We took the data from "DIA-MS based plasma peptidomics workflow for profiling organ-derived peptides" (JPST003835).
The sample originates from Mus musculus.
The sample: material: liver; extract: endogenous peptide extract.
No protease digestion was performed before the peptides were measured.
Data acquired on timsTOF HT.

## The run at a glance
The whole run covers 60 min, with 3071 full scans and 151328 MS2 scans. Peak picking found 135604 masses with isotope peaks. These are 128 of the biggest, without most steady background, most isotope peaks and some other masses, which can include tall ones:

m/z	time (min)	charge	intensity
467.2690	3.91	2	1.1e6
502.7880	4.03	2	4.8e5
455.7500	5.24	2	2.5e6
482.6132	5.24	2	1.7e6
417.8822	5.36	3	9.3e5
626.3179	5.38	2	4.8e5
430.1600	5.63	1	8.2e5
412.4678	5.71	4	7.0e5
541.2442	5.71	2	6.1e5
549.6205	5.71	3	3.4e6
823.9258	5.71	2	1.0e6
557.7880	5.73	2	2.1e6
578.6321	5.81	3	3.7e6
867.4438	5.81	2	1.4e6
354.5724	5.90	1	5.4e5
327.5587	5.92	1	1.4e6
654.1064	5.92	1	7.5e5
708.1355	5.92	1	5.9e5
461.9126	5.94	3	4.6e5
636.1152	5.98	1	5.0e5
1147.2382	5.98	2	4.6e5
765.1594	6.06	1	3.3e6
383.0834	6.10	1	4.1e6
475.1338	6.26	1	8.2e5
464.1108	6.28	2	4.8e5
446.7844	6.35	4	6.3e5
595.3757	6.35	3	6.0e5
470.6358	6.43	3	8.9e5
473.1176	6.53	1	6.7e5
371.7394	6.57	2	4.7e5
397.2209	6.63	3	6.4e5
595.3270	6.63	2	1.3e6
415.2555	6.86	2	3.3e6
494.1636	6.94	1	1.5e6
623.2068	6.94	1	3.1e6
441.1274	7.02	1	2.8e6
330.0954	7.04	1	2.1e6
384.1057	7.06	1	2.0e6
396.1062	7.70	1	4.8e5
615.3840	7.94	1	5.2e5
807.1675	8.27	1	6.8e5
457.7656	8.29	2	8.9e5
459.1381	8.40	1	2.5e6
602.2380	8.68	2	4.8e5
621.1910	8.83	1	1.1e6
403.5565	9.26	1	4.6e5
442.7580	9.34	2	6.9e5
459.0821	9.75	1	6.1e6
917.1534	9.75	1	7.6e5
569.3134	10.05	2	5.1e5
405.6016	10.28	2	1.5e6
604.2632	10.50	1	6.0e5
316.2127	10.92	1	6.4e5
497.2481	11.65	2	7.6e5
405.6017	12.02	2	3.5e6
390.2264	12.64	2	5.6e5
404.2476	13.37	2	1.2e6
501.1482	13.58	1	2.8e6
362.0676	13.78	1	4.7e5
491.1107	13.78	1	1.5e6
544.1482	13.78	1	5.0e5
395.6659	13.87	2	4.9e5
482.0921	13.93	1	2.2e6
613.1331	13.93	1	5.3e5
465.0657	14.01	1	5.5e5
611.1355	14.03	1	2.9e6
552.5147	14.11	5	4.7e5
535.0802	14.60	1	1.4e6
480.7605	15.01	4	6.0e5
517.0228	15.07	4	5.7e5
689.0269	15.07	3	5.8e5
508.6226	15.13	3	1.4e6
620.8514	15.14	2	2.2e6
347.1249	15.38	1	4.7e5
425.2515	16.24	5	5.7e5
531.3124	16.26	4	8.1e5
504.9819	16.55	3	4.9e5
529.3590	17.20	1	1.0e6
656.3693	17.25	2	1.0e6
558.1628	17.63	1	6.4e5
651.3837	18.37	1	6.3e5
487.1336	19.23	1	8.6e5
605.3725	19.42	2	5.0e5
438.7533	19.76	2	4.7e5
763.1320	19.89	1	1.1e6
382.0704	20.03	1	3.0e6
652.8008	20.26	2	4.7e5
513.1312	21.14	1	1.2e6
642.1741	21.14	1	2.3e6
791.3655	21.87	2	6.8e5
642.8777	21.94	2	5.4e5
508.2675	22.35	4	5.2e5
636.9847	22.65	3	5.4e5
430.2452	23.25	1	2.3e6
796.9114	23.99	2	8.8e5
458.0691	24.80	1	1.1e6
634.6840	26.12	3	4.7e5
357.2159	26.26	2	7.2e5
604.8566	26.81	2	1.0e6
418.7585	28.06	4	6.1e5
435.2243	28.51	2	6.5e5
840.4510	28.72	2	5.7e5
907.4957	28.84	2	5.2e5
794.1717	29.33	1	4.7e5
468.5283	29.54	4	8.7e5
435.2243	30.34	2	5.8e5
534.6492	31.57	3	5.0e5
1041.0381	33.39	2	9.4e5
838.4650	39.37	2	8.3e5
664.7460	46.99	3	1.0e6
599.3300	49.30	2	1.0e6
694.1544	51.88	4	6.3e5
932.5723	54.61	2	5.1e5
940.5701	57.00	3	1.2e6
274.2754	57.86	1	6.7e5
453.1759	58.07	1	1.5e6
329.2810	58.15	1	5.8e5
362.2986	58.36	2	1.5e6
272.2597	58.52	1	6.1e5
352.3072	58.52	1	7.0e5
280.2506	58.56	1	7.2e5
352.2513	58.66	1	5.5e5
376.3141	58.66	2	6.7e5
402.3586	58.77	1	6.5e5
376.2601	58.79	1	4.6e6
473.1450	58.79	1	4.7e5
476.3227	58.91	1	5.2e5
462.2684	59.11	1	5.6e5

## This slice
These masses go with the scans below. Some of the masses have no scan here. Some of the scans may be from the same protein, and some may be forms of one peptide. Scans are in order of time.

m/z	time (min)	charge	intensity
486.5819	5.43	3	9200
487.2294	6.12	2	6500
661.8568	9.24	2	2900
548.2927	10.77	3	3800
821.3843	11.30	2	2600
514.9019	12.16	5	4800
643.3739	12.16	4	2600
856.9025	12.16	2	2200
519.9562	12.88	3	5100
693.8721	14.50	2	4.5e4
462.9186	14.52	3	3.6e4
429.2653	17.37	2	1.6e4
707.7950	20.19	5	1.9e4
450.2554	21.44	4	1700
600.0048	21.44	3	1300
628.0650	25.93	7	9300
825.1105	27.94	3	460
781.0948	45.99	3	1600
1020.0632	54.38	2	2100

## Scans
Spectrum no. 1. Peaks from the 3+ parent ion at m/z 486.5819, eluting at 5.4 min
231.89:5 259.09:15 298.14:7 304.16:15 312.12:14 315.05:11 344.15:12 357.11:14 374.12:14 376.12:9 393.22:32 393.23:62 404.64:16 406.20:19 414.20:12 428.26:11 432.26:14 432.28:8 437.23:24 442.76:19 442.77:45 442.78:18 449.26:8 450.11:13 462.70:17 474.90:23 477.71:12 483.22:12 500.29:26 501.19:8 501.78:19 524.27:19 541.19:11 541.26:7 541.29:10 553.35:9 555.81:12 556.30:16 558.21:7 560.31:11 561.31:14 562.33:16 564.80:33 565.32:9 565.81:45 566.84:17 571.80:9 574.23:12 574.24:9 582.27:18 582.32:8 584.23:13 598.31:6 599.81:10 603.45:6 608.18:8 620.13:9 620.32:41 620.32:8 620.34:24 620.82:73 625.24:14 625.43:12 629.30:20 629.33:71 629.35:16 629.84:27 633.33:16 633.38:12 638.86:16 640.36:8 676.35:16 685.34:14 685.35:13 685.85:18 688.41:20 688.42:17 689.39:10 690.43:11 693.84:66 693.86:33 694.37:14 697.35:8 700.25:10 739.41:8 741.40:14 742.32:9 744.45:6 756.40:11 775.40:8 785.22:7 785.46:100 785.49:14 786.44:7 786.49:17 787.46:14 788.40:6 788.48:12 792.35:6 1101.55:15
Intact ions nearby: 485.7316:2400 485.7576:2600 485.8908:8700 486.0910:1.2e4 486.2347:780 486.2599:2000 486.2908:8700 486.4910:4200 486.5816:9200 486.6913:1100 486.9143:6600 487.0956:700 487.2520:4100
Match: AEEEDVPKQKER, confident, 99%
From: Large ribosomal subunit protein bL12m (Mrpl12, Q9DB15)
Fragment ions: 304.16 y2, 432.26 y3, 560.31 y4, 688.41 y5, 785.46 y6, 393.23 y6^2, 442.77 y7^2, 500.29 y8^2, 564.80 y9^2, 629.33 y10^2, 693.84 y11^2, 555.81 y9-H2O^2, 556.30 y9-NH3^2, 620.32 y10-H2O^2, 620.82 y10-NH3^2, 685.34 y11-NH3^2, 312.12 b3-H2O, 344.15 internal-EDV, 374.12 internal-EED

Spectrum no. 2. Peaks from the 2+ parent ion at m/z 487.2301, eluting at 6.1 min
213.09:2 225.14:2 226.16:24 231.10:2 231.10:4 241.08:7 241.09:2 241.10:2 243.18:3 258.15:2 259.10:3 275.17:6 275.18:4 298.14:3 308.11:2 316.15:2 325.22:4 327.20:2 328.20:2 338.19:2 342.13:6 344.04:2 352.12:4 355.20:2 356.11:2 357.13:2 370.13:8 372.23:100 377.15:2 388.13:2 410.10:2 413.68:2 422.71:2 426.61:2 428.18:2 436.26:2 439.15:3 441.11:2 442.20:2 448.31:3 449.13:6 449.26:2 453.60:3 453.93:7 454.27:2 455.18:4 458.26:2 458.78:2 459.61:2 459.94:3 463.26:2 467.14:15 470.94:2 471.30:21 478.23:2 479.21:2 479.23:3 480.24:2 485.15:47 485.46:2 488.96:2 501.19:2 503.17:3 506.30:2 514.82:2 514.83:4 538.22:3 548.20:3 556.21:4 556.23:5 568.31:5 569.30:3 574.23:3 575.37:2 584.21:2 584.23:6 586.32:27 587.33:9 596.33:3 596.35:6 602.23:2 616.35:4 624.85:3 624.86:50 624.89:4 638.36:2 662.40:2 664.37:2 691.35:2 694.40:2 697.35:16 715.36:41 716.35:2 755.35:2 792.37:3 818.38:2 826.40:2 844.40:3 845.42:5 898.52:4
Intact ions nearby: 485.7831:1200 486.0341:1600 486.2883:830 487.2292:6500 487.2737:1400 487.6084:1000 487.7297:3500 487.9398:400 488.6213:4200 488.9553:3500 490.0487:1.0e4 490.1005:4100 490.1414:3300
Match: EEEDVPKQ, confident, 99%
From: Large ribosomal subunit protein bL12m (Mrpl12, Q9DB15)
Fragment ions: 275.17 y2, 372.23 y3, 471.30 y4, 586.32 y5, 715.36 y6, 844.40 y7, 422.71 y7^2, 388.13 b3, 503.17 b4, 602.23 b5, 258.15 y2-NH3, 355.20 y3-NH3, 454.27 y4-NH3, 568.31 y5-H2O, 569.30 y5-NH3, 697.35 y6-H2O, 826.40 y7-H2O, 241.08 b2-H2O, 370.13 b3-H2O, 485.15 b4-H2O, 584.23 b5-H2O, 231.10 a2, 478.23 p-H2O^2, 325.22 internal-VPK

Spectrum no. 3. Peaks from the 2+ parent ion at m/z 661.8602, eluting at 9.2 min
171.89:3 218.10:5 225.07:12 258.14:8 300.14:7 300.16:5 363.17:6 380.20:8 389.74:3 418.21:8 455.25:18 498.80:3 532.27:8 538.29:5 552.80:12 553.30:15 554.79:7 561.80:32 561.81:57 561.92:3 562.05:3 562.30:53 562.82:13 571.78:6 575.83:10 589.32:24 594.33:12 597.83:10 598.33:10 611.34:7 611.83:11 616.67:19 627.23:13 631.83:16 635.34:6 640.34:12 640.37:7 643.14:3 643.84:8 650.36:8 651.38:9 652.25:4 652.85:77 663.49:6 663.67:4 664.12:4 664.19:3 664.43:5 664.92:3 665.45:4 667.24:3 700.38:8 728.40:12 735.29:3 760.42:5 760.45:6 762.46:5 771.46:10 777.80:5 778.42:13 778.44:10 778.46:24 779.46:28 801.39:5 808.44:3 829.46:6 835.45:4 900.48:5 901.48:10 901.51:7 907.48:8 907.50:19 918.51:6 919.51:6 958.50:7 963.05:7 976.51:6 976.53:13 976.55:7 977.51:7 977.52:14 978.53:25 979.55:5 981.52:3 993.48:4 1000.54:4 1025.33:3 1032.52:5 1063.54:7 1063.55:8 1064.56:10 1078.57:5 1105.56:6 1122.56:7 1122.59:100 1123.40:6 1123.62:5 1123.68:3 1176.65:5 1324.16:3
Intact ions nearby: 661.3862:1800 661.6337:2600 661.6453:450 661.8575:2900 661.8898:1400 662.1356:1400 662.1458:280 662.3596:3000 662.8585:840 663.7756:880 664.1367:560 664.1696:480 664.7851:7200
Match: TVGSAEKRAYLQ, confident, 99%
From: Fatty acid synthase (Fasn, P19096)
Fragment ions: 650.36 y5, 778.46 y6, 907.50 y7, 978.53 y8, 1122.59 y10, 561.80 y10^2, 611.34 y11^2, 258.14 b3, 829.46 b8, 900.48 b9, 1063.55 b10, 532.27 b10^2, 1176.65 b11, 1105.56 y10-NH3, 552.80 y10-H2O^2, 652.85 p-H2O^2, 1064.56 b10 13C

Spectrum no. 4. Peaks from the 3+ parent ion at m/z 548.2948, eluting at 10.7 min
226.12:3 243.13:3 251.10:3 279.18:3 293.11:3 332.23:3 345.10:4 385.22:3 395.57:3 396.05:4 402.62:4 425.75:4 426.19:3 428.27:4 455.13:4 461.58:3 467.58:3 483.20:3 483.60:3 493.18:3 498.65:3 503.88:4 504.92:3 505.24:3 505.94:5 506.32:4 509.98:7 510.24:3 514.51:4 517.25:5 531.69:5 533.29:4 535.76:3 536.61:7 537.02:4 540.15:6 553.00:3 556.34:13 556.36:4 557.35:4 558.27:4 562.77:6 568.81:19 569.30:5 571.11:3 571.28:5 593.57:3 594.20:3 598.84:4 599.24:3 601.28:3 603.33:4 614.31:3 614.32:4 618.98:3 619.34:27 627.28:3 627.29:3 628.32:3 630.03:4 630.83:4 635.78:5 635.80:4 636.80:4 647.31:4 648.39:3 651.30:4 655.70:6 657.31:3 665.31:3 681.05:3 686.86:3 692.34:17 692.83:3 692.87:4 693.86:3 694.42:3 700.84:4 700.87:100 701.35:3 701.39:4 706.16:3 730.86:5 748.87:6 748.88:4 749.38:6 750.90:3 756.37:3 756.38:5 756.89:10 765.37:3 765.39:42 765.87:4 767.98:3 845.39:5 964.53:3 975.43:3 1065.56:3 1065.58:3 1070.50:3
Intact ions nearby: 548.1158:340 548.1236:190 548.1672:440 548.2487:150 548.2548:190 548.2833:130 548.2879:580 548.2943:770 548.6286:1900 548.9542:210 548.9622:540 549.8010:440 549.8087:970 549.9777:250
Match: LEYTATDRHPQALK, confident, 99%
From: Fatty acid synthase (Fasn, P19096)
Fragment ions: 556.34 y5, 964.53 y8, 1065.58 y9, 533.29 y9^2, 568.81 y10^2, 619.34 y11^2, 700.87 y12^2, 467.58 y12^3, 765.39 y13^2, 243.13 b2, 692.34 b12^2, 748.88 b13^2, 756.38 y13-H2O^2, 756.89 y13-NH3^2, 1070.50 b9-NH3, 535.76 b9-NH3^2, 226.12 internal-PQ, 293.11 internal-EY

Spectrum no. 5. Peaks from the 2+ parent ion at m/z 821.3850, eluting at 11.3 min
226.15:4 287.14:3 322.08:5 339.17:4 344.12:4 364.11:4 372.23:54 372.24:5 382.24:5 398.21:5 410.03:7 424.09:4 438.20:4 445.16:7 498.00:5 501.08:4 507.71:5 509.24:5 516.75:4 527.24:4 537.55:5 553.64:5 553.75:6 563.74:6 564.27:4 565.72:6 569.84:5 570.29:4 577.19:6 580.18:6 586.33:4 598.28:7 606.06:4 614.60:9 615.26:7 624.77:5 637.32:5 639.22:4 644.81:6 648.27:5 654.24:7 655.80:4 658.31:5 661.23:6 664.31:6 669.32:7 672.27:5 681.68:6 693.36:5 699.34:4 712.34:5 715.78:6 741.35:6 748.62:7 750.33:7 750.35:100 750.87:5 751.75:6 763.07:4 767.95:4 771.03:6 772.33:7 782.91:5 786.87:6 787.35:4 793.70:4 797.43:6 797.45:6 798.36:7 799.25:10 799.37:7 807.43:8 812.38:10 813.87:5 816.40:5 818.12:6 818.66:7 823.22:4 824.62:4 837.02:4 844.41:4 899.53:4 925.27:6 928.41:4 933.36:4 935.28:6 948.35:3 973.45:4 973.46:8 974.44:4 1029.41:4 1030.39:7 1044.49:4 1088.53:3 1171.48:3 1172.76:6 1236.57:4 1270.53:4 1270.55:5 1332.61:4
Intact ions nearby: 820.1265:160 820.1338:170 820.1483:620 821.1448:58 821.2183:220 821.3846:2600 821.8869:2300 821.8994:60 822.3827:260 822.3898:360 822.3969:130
Relative to scan 2, this peptide measures about 668.31 Da heavier. Shared peaks include scan 2's y3, y5 and y7. Moved by the same mass: that scan's b4 to 1171.48 (b12 here), b5 to 1270.55 (b13 here).
Match: AAPASEAAEEEDVPKQ, confident, 99%
From: Large ribosomal subunit protein bL12m (Mrpl12, Q9DB15)
Fragment ions: 372.23 y3, 586.33 y5, 844.41 y7, 973.45 y8, 1044.49 y9, 750.35 y14^2, 527.24 b6, 598.28 b7, 669.32 b8, 798.36 b9, 1171.48 b12, 1270.55 b13, 741.35 y14-H2O^2, 509.24 b6-H2O, 570.29 a7, 812.38 p-H2O^2

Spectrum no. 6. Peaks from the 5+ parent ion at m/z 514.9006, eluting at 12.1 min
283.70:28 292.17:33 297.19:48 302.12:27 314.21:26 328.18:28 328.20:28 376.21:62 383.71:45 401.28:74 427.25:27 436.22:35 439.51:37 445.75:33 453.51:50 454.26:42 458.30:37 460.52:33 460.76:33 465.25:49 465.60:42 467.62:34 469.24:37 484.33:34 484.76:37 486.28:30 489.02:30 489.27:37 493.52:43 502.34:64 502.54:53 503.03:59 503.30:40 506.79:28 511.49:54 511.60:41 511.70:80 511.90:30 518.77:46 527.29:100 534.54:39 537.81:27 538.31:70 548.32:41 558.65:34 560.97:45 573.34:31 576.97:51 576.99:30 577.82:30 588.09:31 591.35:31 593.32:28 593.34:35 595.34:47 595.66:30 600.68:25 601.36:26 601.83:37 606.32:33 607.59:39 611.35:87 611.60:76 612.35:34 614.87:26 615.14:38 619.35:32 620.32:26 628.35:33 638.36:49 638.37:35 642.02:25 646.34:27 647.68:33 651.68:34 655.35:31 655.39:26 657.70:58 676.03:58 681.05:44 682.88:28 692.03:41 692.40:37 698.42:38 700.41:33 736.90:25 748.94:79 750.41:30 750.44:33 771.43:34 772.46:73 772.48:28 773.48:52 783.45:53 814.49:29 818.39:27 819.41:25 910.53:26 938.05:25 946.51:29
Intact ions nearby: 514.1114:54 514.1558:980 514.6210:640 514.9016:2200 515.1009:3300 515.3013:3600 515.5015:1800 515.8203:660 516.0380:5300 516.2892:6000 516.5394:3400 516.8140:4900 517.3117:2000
Match: KLRAADQYKPKAKYHGNVTLLR, fairly confident, 90%
From: Fatty acid synthase (Fasn, P19096)
Fragment ions: 401.28 y3, 502.34 y4, 772.46 y7, 700.41 y12^2, 748.94 y13^2, 655.39 b6, 328.20 b6^2, 783.45 b7, 946.51 b8, 537.81 b9^2, 619.35 b16^3, 484.33 y4-H2O, 698.42 y6-NH3, 638.36 b6-NH3, 383.71 b7-NH3^2, 465.25 b8-NH3^2, 577.82 b10-NH3^2, 511.49 p-NH3^5, 511.70 p-NH3^5 13C, 511.90 p-NH3^5 13C2

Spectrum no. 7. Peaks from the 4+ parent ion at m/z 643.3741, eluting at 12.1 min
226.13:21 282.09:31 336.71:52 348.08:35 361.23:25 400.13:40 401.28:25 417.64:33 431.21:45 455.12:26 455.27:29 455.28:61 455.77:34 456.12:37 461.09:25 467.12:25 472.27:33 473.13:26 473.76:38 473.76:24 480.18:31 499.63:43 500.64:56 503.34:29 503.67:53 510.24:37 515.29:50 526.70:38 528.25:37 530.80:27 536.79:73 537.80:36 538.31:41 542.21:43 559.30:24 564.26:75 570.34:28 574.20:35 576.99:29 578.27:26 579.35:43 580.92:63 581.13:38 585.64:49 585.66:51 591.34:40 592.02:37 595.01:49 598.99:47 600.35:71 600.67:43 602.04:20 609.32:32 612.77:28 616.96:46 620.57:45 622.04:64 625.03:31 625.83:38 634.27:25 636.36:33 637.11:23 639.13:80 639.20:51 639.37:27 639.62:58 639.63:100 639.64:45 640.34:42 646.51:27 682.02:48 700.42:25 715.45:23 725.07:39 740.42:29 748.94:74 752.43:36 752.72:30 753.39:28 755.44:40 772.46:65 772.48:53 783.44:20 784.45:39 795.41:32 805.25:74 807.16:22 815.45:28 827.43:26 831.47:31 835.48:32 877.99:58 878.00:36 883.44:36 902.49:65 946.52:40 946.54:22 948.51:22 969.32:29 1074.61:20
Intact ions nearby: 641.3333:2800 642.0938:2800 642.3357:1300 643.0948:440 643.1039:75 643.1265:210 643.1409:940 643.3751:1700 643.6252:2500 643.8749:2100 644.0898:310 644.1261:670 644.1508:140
The same neutral mass as scan 6, in a different charge state and at about the same time. The peaks in common include that scan's b7, b8, b9^2, y3, y7, y12^2 and y13^2.
Match: KLRAADQYKPKAKYHGNVTLLR, confident, 99%
From: Fatty acid synthase (Fasn, P19096)
Fragment ions: 401.28 y3, 715.45 y6, 772.46 y7, 455.27 y8^2, 536.79 y9^2, 636.36 y11^2, 700.42 y12^2, 748.94 y13^2, 499.63 y13^3, 639.37 y16^3, 725.07 y19^3, 783.44 b7, 946.52 b8, 473.76 b8^2, 1074.61 b9, 537.80 b9^2, 831.47 b14^2, 600.35 b15^3, 755.44 y7-NH3, 740.42 y13-NH3^2, 639.13 p-NH3^4, 455.77 y8^2 13C, 538.31 b9^2 13C

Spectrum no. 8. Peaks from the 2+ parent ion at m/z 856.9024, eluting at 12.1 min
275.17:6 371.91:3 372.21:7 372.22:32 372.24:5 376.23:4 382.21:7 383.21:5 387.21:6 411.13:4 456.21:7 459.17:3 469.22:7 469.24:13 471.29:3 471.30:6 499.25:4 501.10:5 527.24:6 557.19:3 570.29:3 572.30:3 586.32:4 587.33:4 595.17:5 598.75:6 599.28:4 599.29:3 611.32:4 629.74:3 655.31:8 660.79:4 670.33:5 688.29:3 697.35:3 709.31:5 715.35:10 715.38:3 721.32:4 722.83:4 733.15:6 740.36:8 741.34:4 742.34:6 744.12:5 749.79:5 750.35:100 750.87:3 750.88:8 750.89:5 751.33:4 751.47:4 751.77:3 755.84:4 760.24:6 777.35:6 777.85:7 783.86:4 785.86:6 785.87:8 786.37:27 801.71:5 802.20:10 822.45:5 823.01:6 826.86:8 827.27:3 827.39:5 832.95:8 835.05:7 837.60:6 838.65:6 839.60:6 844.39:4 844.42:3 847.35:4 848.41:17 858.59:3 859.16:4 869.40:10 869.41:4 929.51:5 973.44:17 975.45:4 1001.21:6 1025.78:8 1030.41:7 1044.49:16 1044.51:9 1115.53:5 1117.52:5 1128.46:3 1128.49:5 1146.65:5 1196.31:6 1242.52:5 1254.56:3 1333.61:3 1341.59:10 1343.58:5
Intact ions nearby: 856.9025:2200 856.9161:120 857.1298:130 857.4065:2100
Relative to scan 5, the neutral mass is about 71.03 Da heavier. The peaks in common include that scan's y3, y5, y7, y8, y9 and y14^2. Shifted by that mass: scan 5's b8 to 740.36 (b9 here), b9 to 869.40 (b10 here), b12 to 1242.52 (b13 here), b13 to 1341.59 (b14 here).
Match: AAAPASEAAEEEDVPKQ, confident, 99%
From: Large ribosomal subunit protein bL12m (Mrpl12, Q9DB15)
Fragment ions: 275.17 y2, 372.22 y3, 471.29 y4, 586.32 y5, 715.35 y6, 844.42 y7, 973.44 y8, 1044.49 y9, 1115.53 y10, 750.35 y14^2, 785.86 y15^2, 382.21 b5, 469.24 b6, 740.36 b9, 869.40 b10, 1242.52 b13, 1341.59 b14, 783.86 b16^2, 697.35 y6-H2O, 827.39 y7-NH3, 741.34 y14-H2O^2, 777.35 y15-NH3^2, 456.21 internal-PASEA, 527.24 internal-PASEAA, 777.85 y15-NH3^2 13C

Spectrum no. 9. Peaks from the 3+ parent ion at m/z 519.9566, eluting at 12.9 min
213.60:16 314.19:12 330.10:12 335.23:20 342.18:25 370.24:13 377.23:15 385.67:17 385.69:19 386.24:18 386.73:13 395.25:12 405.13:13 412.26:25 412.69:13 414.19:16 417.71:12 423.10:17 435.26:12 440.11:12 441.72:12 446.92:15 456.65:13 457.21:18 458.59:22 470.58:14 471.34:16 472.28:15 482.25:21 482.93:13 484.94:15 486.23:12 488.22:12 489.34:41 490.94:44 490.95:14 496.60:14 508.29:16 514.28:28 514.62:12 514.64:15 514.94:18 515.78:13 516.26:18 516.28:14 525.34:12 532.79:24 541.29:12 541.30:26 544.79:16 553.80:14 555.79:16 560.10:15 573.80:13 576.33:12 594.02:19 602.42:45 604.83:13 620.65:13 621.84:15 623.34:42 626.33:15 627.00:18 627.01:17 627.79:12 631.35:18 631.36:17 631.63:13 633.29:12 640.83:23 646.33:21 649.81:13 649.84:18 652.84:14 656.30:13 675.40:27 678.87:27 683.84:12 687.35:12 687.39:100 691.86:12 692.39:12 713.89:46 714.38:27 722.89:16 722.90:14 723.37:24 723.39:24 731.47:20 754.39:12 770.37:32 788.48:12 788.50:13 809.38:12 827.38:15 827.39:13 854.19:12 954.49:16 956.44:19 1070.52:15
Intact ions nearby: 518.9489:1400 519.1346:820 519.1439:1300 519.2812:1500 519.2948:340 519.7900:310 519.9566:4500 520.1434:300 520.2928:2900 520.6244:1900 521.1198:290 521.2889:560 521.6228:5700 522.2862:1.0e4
Match: SPKVENDGELKTKL, confident, 99%
From: Solute carrier organic anion transporter family member 1A1 (Slco1a1, Q9QXZ6)
Fragment ions: 489.34 y4, 602.42 y5, 731.47 y6, 788.48 y7, 573.80 y10^2, 623.34 y11^2, 687.39 y12^2, 458.59 y12^3, 490.95 y13^3, 412.26 b4, 541.30 b5, 770.37 b7, 385.69 b7^2, 827.39 b8, 956.44 b9, 649.84 b12^2, 713.89 b13^2, 471.34 y4-H2O, 386.24 y7-NH3^2, 678.87 y12-NH3^2, 809.38 b8-H2O, 640.83 b12-H2O^2, 514.28 p-NH3^3, 472.28 internal-ELKT

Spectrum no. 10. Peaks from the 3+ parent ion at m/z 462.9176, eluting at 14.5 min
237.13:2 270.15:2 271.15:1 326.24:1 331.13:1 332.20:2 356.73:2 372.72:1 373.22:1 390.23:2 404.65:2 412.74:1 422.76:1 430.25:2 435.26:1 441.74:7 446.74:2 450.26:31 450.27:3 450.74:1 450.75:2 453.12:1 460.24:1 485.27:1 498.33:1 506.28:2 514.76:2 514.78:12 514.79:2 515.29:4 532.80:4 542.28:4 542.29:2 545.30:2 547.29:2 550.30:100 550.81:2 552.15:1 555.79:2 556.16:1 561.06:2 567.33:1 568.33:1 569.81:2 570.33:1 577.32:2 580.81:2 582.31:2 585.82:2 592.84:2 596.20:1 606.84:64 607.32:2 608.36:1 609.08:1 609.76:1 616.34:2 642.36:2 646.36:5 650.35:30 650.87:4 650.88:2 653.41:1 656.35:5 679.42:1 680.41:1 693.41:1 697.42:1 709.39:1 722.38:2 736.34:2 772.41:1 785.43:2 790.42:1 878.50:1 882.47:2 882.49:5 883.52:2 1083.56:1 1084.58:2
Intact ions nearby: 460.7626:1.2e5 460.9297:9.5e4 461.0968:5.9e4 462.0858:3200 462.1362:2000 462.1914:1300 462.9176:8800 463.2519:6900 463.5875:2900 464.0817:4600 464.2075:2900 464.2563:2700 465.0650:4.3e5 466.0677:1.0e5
Match: SSLAEPRVSVREG, confident, 99%
From: Fatty acid synthase (Fasn, P19096)
Fragment ions: 460.24 y4, 547.29 y5, 646.36 y6, 450.26 y8^2, 514.78 y9^2, 550.30 y10^2, 606.84 y11^2, 650.35 y12^2, 656.35 b12^2, 785.43 y7-NH3, 882.49 y8-NH3, 441.74 y8-NH3^2, 270.15 b3-H2O

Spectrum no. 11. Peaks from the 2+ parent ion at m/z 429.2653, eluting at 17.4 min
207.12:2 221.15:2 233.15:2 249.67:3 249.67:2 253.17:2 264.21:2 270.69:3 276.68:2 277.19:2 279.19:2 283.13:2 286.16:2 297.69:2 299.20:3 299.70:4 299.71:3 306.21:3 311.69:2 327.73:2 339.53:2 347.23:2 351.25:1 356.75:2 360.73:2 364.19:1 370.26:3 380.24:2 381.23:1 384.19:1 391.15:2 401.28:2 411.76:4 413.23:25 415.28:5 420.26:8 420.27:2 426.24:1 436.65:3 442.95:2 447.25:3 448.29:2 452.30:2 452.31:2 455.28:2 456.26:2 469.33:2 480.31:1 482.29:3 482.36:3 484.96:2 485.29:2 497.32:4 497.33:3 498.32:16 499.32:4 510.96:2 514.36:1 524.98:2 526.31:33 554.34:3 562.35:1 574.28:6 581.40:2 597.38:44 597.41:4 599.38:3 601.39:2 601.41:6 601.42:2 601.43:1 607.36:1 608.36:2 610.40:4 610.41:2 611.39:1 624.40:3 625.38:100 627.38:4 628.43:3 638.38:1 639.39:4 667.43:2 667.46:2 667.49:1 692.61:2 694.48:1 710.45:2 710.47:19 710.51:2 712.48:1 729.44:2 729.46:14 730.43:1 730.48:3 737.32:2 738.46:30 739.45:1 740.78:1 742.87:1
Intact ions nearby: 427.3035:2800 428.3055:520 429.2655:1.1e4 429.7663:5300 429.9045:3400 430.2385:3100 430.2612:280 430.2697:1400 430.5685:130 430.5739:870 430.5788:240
Match: GAQRLVLT, confident, 99%
From: Fatty acid synthase (Fasn, P19096)
Fragment ions: 233.15 y2, 601.41 y5, 729.46 y6, 413.23 b4, 207.12 b4^2, 526.31 b5, 625.38 b6, 738.46 b7, 607.36 b6-H2O, 608.36 b6-NH3, 360.73 b7-H2O^2, 498.32 a5, 597.38 a6, 710.47 a7, 420.26 p-H2O^2

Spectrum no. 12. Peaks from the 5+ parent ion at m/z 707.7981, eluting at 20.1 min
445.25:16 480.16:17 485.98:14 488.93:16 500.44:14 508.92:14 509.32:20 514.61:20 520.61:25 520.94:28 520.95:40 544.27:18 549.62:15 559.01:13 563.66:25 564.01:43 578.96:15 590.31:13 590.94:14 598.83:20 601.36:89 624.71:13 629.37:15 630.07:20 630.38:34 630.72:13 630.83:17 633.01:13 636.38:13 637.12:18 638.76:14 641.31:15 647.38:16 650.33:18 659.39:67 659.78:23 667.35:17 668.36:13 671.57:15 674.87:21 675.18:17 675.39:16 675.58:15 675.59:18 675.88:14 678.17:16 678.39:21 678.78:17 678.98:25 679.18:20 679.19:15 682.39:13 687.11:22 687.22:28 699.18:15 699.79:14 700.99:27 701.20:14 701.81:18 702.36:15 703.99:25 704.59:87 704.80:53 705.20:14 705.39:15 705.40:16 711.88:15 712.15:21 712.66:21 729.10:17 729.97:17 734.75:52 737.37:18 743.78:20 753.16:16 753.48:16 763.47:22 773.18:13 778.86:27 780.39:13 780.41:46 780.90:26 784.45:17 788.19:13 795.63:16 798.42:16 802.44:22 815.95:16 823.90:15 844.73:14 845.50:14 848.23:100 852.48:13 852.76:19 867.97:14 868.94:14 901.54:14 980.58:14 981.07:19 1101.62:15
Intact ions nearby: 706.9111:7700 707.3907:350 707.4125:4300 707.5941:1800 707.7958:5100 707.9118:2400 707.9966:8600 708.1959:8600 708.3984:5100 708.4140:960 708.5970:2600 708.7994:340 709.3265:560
Match: unassigned

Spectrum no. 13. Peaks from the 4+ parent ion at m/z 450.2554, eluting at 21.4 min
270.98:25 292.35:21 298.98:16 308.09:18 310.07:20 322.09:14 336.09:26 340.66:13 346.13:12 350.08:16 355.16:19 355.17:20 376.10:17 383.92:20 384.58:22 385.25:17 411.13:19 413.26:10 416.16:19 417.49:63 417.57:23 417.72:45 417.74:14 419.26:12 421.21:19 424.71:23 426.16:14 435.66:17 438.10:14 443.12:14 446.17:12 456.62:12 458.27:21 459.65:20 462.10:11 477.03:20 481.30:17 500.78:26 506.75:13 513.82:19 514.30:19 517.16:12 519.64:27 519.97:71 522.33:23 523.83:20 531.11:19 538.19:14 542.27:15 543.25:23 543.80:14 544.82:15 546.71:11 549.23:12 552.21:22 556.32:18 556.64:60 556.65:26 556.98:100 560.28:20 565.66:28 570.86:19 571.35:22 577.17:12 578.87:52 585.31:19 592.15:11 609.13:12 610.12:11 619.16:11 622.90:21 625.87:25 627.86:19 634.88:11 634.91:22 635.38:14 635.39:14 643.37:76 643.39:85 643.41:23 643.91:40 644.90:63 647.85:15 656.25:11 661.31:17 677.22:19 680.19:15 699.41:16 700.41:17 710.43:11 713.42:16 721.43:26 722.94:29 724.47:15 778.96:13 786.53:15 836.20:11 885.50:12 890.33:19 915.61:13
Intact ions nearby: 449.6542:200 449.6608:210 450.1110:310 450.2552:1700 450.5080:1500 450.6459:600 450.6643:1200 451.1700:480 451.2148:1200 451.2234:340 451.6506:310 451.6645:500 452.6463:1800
Match: [Acetyl]-AQDGVELEKSVRRLR, fairly confident, 90%
From: Shiftless antiviral inhibitor of ribosomal frameshifting protein homolog (Shfl, Q8CAK3)
Fragment ions: 522.33 y8^2, 578.87 y9^2, 643.39 y10^2, 721.43 y12^2, 481.30 y12^3, 778.96 y13^2, 519.64 y13^3, 506.75 b9^2, 385.25 y6-NH3^2, 513.82 y8-NH3^2, 634.88 y10-NH3^2, 635.38 y10-NH3^2 13C

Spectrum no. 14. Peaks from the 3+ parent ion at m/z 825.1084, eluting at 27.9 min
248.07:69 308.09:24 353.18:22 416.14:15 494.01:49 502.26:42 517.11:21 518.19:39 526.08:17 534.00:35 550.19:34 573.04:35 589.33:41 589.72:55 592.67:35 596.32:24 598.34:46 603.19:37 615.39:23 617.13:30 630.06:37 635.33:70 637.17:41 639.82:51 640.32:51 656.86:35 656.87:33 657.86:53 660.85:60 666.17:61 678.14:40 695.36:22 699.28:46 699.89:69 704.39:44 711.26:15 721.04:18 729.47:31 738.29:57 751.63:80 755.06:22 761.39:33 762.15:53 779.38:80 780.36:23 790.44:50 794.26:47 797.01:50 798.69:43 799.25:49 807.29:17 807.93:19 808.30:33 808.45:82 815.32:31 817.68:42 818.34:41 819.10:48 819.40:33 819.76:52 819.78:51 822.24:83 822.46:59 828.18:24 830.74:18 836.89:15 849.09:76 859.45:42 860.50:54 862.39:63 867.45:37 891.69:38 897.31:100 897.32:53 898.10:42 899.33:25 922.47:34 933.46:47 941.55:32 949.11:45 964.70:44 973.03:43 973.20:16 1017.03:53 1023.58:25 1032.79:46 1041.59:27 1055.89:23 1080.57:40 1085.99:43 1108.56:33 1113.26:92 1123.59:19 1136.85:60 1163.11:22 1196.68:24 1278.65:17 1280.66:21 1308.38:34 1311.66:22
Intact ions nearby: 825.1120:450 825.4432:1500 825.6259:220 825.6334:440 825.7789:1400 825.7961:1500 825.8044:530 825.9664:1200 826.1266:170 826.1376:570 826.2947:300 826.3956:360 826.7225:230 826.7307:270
Match: NLSNTSHAPKLDPGSPELQQVLK, tentative, 60%; something else, tentative, 40%
From: Fatty acid synthase (Fasn, P19096), if the peptide is right
Fragment ions: 615.39 y5, 1041.59 y9, 598.34 y11^2, 860.50 y16^2, 1123.59 y21^2, 1278.65 b12, 639.82 b12^2, 1023.58 y9-H2O, 589.33 y11-H2O^2, 819.10 p-H2O^3

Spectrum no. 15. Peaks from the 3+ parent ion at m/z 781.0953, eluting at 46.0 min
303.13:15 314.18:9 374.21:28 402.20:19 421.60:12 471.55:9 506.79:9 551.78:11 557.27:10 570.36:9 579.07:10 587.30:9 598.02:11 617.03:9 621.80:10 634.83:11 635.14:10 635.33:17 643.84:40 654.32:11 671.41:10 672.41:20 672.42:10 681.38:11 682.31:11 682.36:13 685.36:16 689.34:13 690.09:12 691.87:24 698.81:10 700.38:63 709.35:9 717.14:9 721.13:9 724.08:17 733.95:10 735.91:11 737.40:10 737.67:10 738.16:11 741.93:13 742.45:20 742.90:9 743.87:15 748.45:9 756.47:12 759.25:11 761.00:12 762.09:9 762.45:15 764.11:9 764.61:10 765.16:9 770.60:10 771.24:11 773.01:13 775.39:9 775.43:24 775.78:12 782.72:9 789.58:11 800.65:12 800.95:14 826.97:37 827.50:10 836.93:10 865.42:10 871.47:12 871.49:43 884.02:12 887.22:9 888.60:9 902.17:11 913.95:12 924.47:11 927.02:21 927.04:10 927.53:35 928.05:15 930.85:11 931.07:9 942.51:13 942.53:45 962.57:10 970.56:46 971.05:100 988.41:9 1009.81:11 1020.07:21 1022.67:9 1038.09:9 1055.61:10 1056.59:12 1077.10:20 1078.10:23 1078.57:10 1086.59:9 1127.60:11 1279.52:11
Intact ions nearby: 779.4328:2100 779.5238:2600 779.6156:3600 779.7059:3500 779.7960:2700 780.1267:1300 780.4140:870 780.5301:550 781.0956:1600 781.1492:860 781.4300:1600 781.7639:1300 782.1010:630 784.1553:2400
Match: TSNVSSLEGARALIAEATKLGPVG, confident, 99%
From: Fatty acid synthase (Fasn, P19096)
Fragment ions: 570.36 y6, 671.41 y7, 742.45 y8, 871.49 y9, 942.53 y10, 1055.61 y11, 733.95 y15^2, 762.45 y16^2, 826.97 y17^2, 927.02 y19^2, 970.56 y20^2, 1020.07 y21^2, 1077.10 y22^2, 303.13 b3, 402.20 b4, 689.34 b7, 551.78 b11^2, 587.30 b12^2, 643.84 b13^2, 700.38 b14^2, 735.91 b15^2, 634.83 b13-H2O^2, 635.33 b13-NH3^2, 691.87 b14-NH3^2, 374.21 a4, 775.43 p-NH3^3

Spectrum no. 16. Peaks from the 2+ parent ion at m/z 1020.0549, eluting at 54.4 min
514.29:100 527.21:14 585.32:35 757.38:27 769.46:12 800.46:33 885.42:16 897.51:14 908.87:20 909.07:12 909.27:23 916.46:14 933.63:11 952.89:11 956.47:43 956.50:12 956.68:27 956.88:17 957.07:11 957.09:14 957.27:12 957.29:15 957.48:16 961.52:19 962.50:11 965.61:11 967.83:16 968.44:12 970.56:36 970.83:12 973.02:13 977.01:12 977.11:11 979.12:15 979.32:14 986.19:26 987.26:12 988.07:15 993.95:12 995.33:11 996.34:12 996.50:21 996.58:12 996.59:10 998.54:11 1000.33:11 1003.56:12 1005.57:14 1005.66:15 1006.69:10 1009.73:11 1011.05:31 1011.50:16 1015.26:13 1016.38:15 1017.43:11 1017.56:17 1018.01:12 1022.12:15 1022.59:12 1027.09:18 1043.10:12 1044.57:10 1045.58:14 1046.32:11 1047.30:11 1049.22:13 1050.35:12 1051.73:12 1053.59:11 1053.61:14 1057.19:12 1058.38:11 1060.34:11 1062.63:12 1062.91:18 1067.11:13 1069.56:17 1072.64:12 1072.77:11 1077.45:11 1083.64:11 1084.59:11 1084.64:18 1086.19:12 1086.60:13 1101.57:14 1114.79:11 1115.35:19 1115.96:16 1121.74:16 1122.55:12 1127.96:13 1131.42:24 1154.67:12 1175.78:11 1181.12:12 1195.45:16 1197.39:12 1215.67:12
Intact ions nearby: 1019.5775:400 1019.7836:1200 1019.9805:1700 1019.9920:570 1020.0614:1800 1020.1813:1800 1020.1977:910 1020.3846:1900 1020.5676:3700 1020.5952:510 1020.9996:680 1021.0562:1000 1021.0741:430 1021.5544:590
Match: SGLGDDLVQALGLSKAPGLEV, fairly confident, 90%
From: FH1/FH2 domain-containing protein 1 (Fhod1, Q6P9Q4)
Fragment ions: 514.29 y5, 585.32 y6, 800.46 y8, 970.56 y10, 1083.64 y11, 1154.67 y12, 757.38 b8, 885.42 b9, 956.47 b10, 1069.56 b11, 961.52 b20^2, 527.21 b6-H2O, 1011.05 p-H2O^2

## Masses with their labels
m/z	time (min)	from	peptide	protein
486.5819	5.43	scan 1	AEEEDVPKQKER	Mrpl12
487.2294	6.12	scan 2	EEEDVPKQ	Mrpl12
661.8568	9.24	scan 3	TVGSAEKRAYLQ	Fasn
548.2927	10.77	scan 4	LEYTATDRHPQALK	Fasn
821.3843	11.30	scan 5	AAPASEAAEEEDVPKQ	Mrpl12
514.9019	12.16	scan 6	KLRAADQYKPKAKYHGNVTLLR	Fasn
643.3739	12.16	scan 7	KLRAADQYKPKAKYHGNVTLLR	Fasn
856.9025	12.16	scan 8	AAAPASEAAEEEDVPKQ	Mrpl12
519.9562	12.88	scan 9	SPKVENDGELKTKL	Slco1a1
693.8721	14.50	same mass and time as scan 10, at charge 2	SSLAEPRVSVREG	Fasn
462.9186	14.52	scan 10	SSLAEPRVSVREG	Fasn
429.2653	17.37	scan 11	GAQRLVLT	Fasn
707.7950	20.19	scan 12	unknown	-
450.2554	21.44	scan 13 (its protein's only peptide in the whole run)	[Acetyl]-AQDGVELEKSVRRLR	Shfl (rests on one peptide)
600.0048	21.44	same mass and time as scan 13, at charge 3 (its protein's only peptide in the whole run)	[Acetyl]-AQDGVELEKSVRRLR	Shfl (rests on one peptide)
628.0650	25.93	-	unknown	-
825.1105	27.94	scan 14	NLSNTSHAPKLDPGSPELQQVLK (uncertain)	Fasn, if the peptide is right
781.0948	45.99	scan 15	TSNVSSLEGARALIAEATKLGPVG	Fasn
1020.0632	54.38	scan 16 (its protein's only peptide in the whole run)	SGLGDDLVQALGLSKAPGLEV	Fhod1 (rests on one peptide)

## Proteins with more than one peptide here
- Scans 1, 2, 5 and 8: 4 peptides of Large ribosomal subunit protein bL12m (Mrpl12, Q9DB15). These scans cover residues 111-130 of its 201 residues.
- Scans 3, 4, 6, 7, 10, 11 and 15: 6 peptides of Fatty acid synthase (Fasn, P19096). These scans cover residues 1263-1276, 1691-1702, 1901-1908, 1936-1959, 2419-2440 and 2492-2504 of its 2504 residues. Scan 14 may belong here too.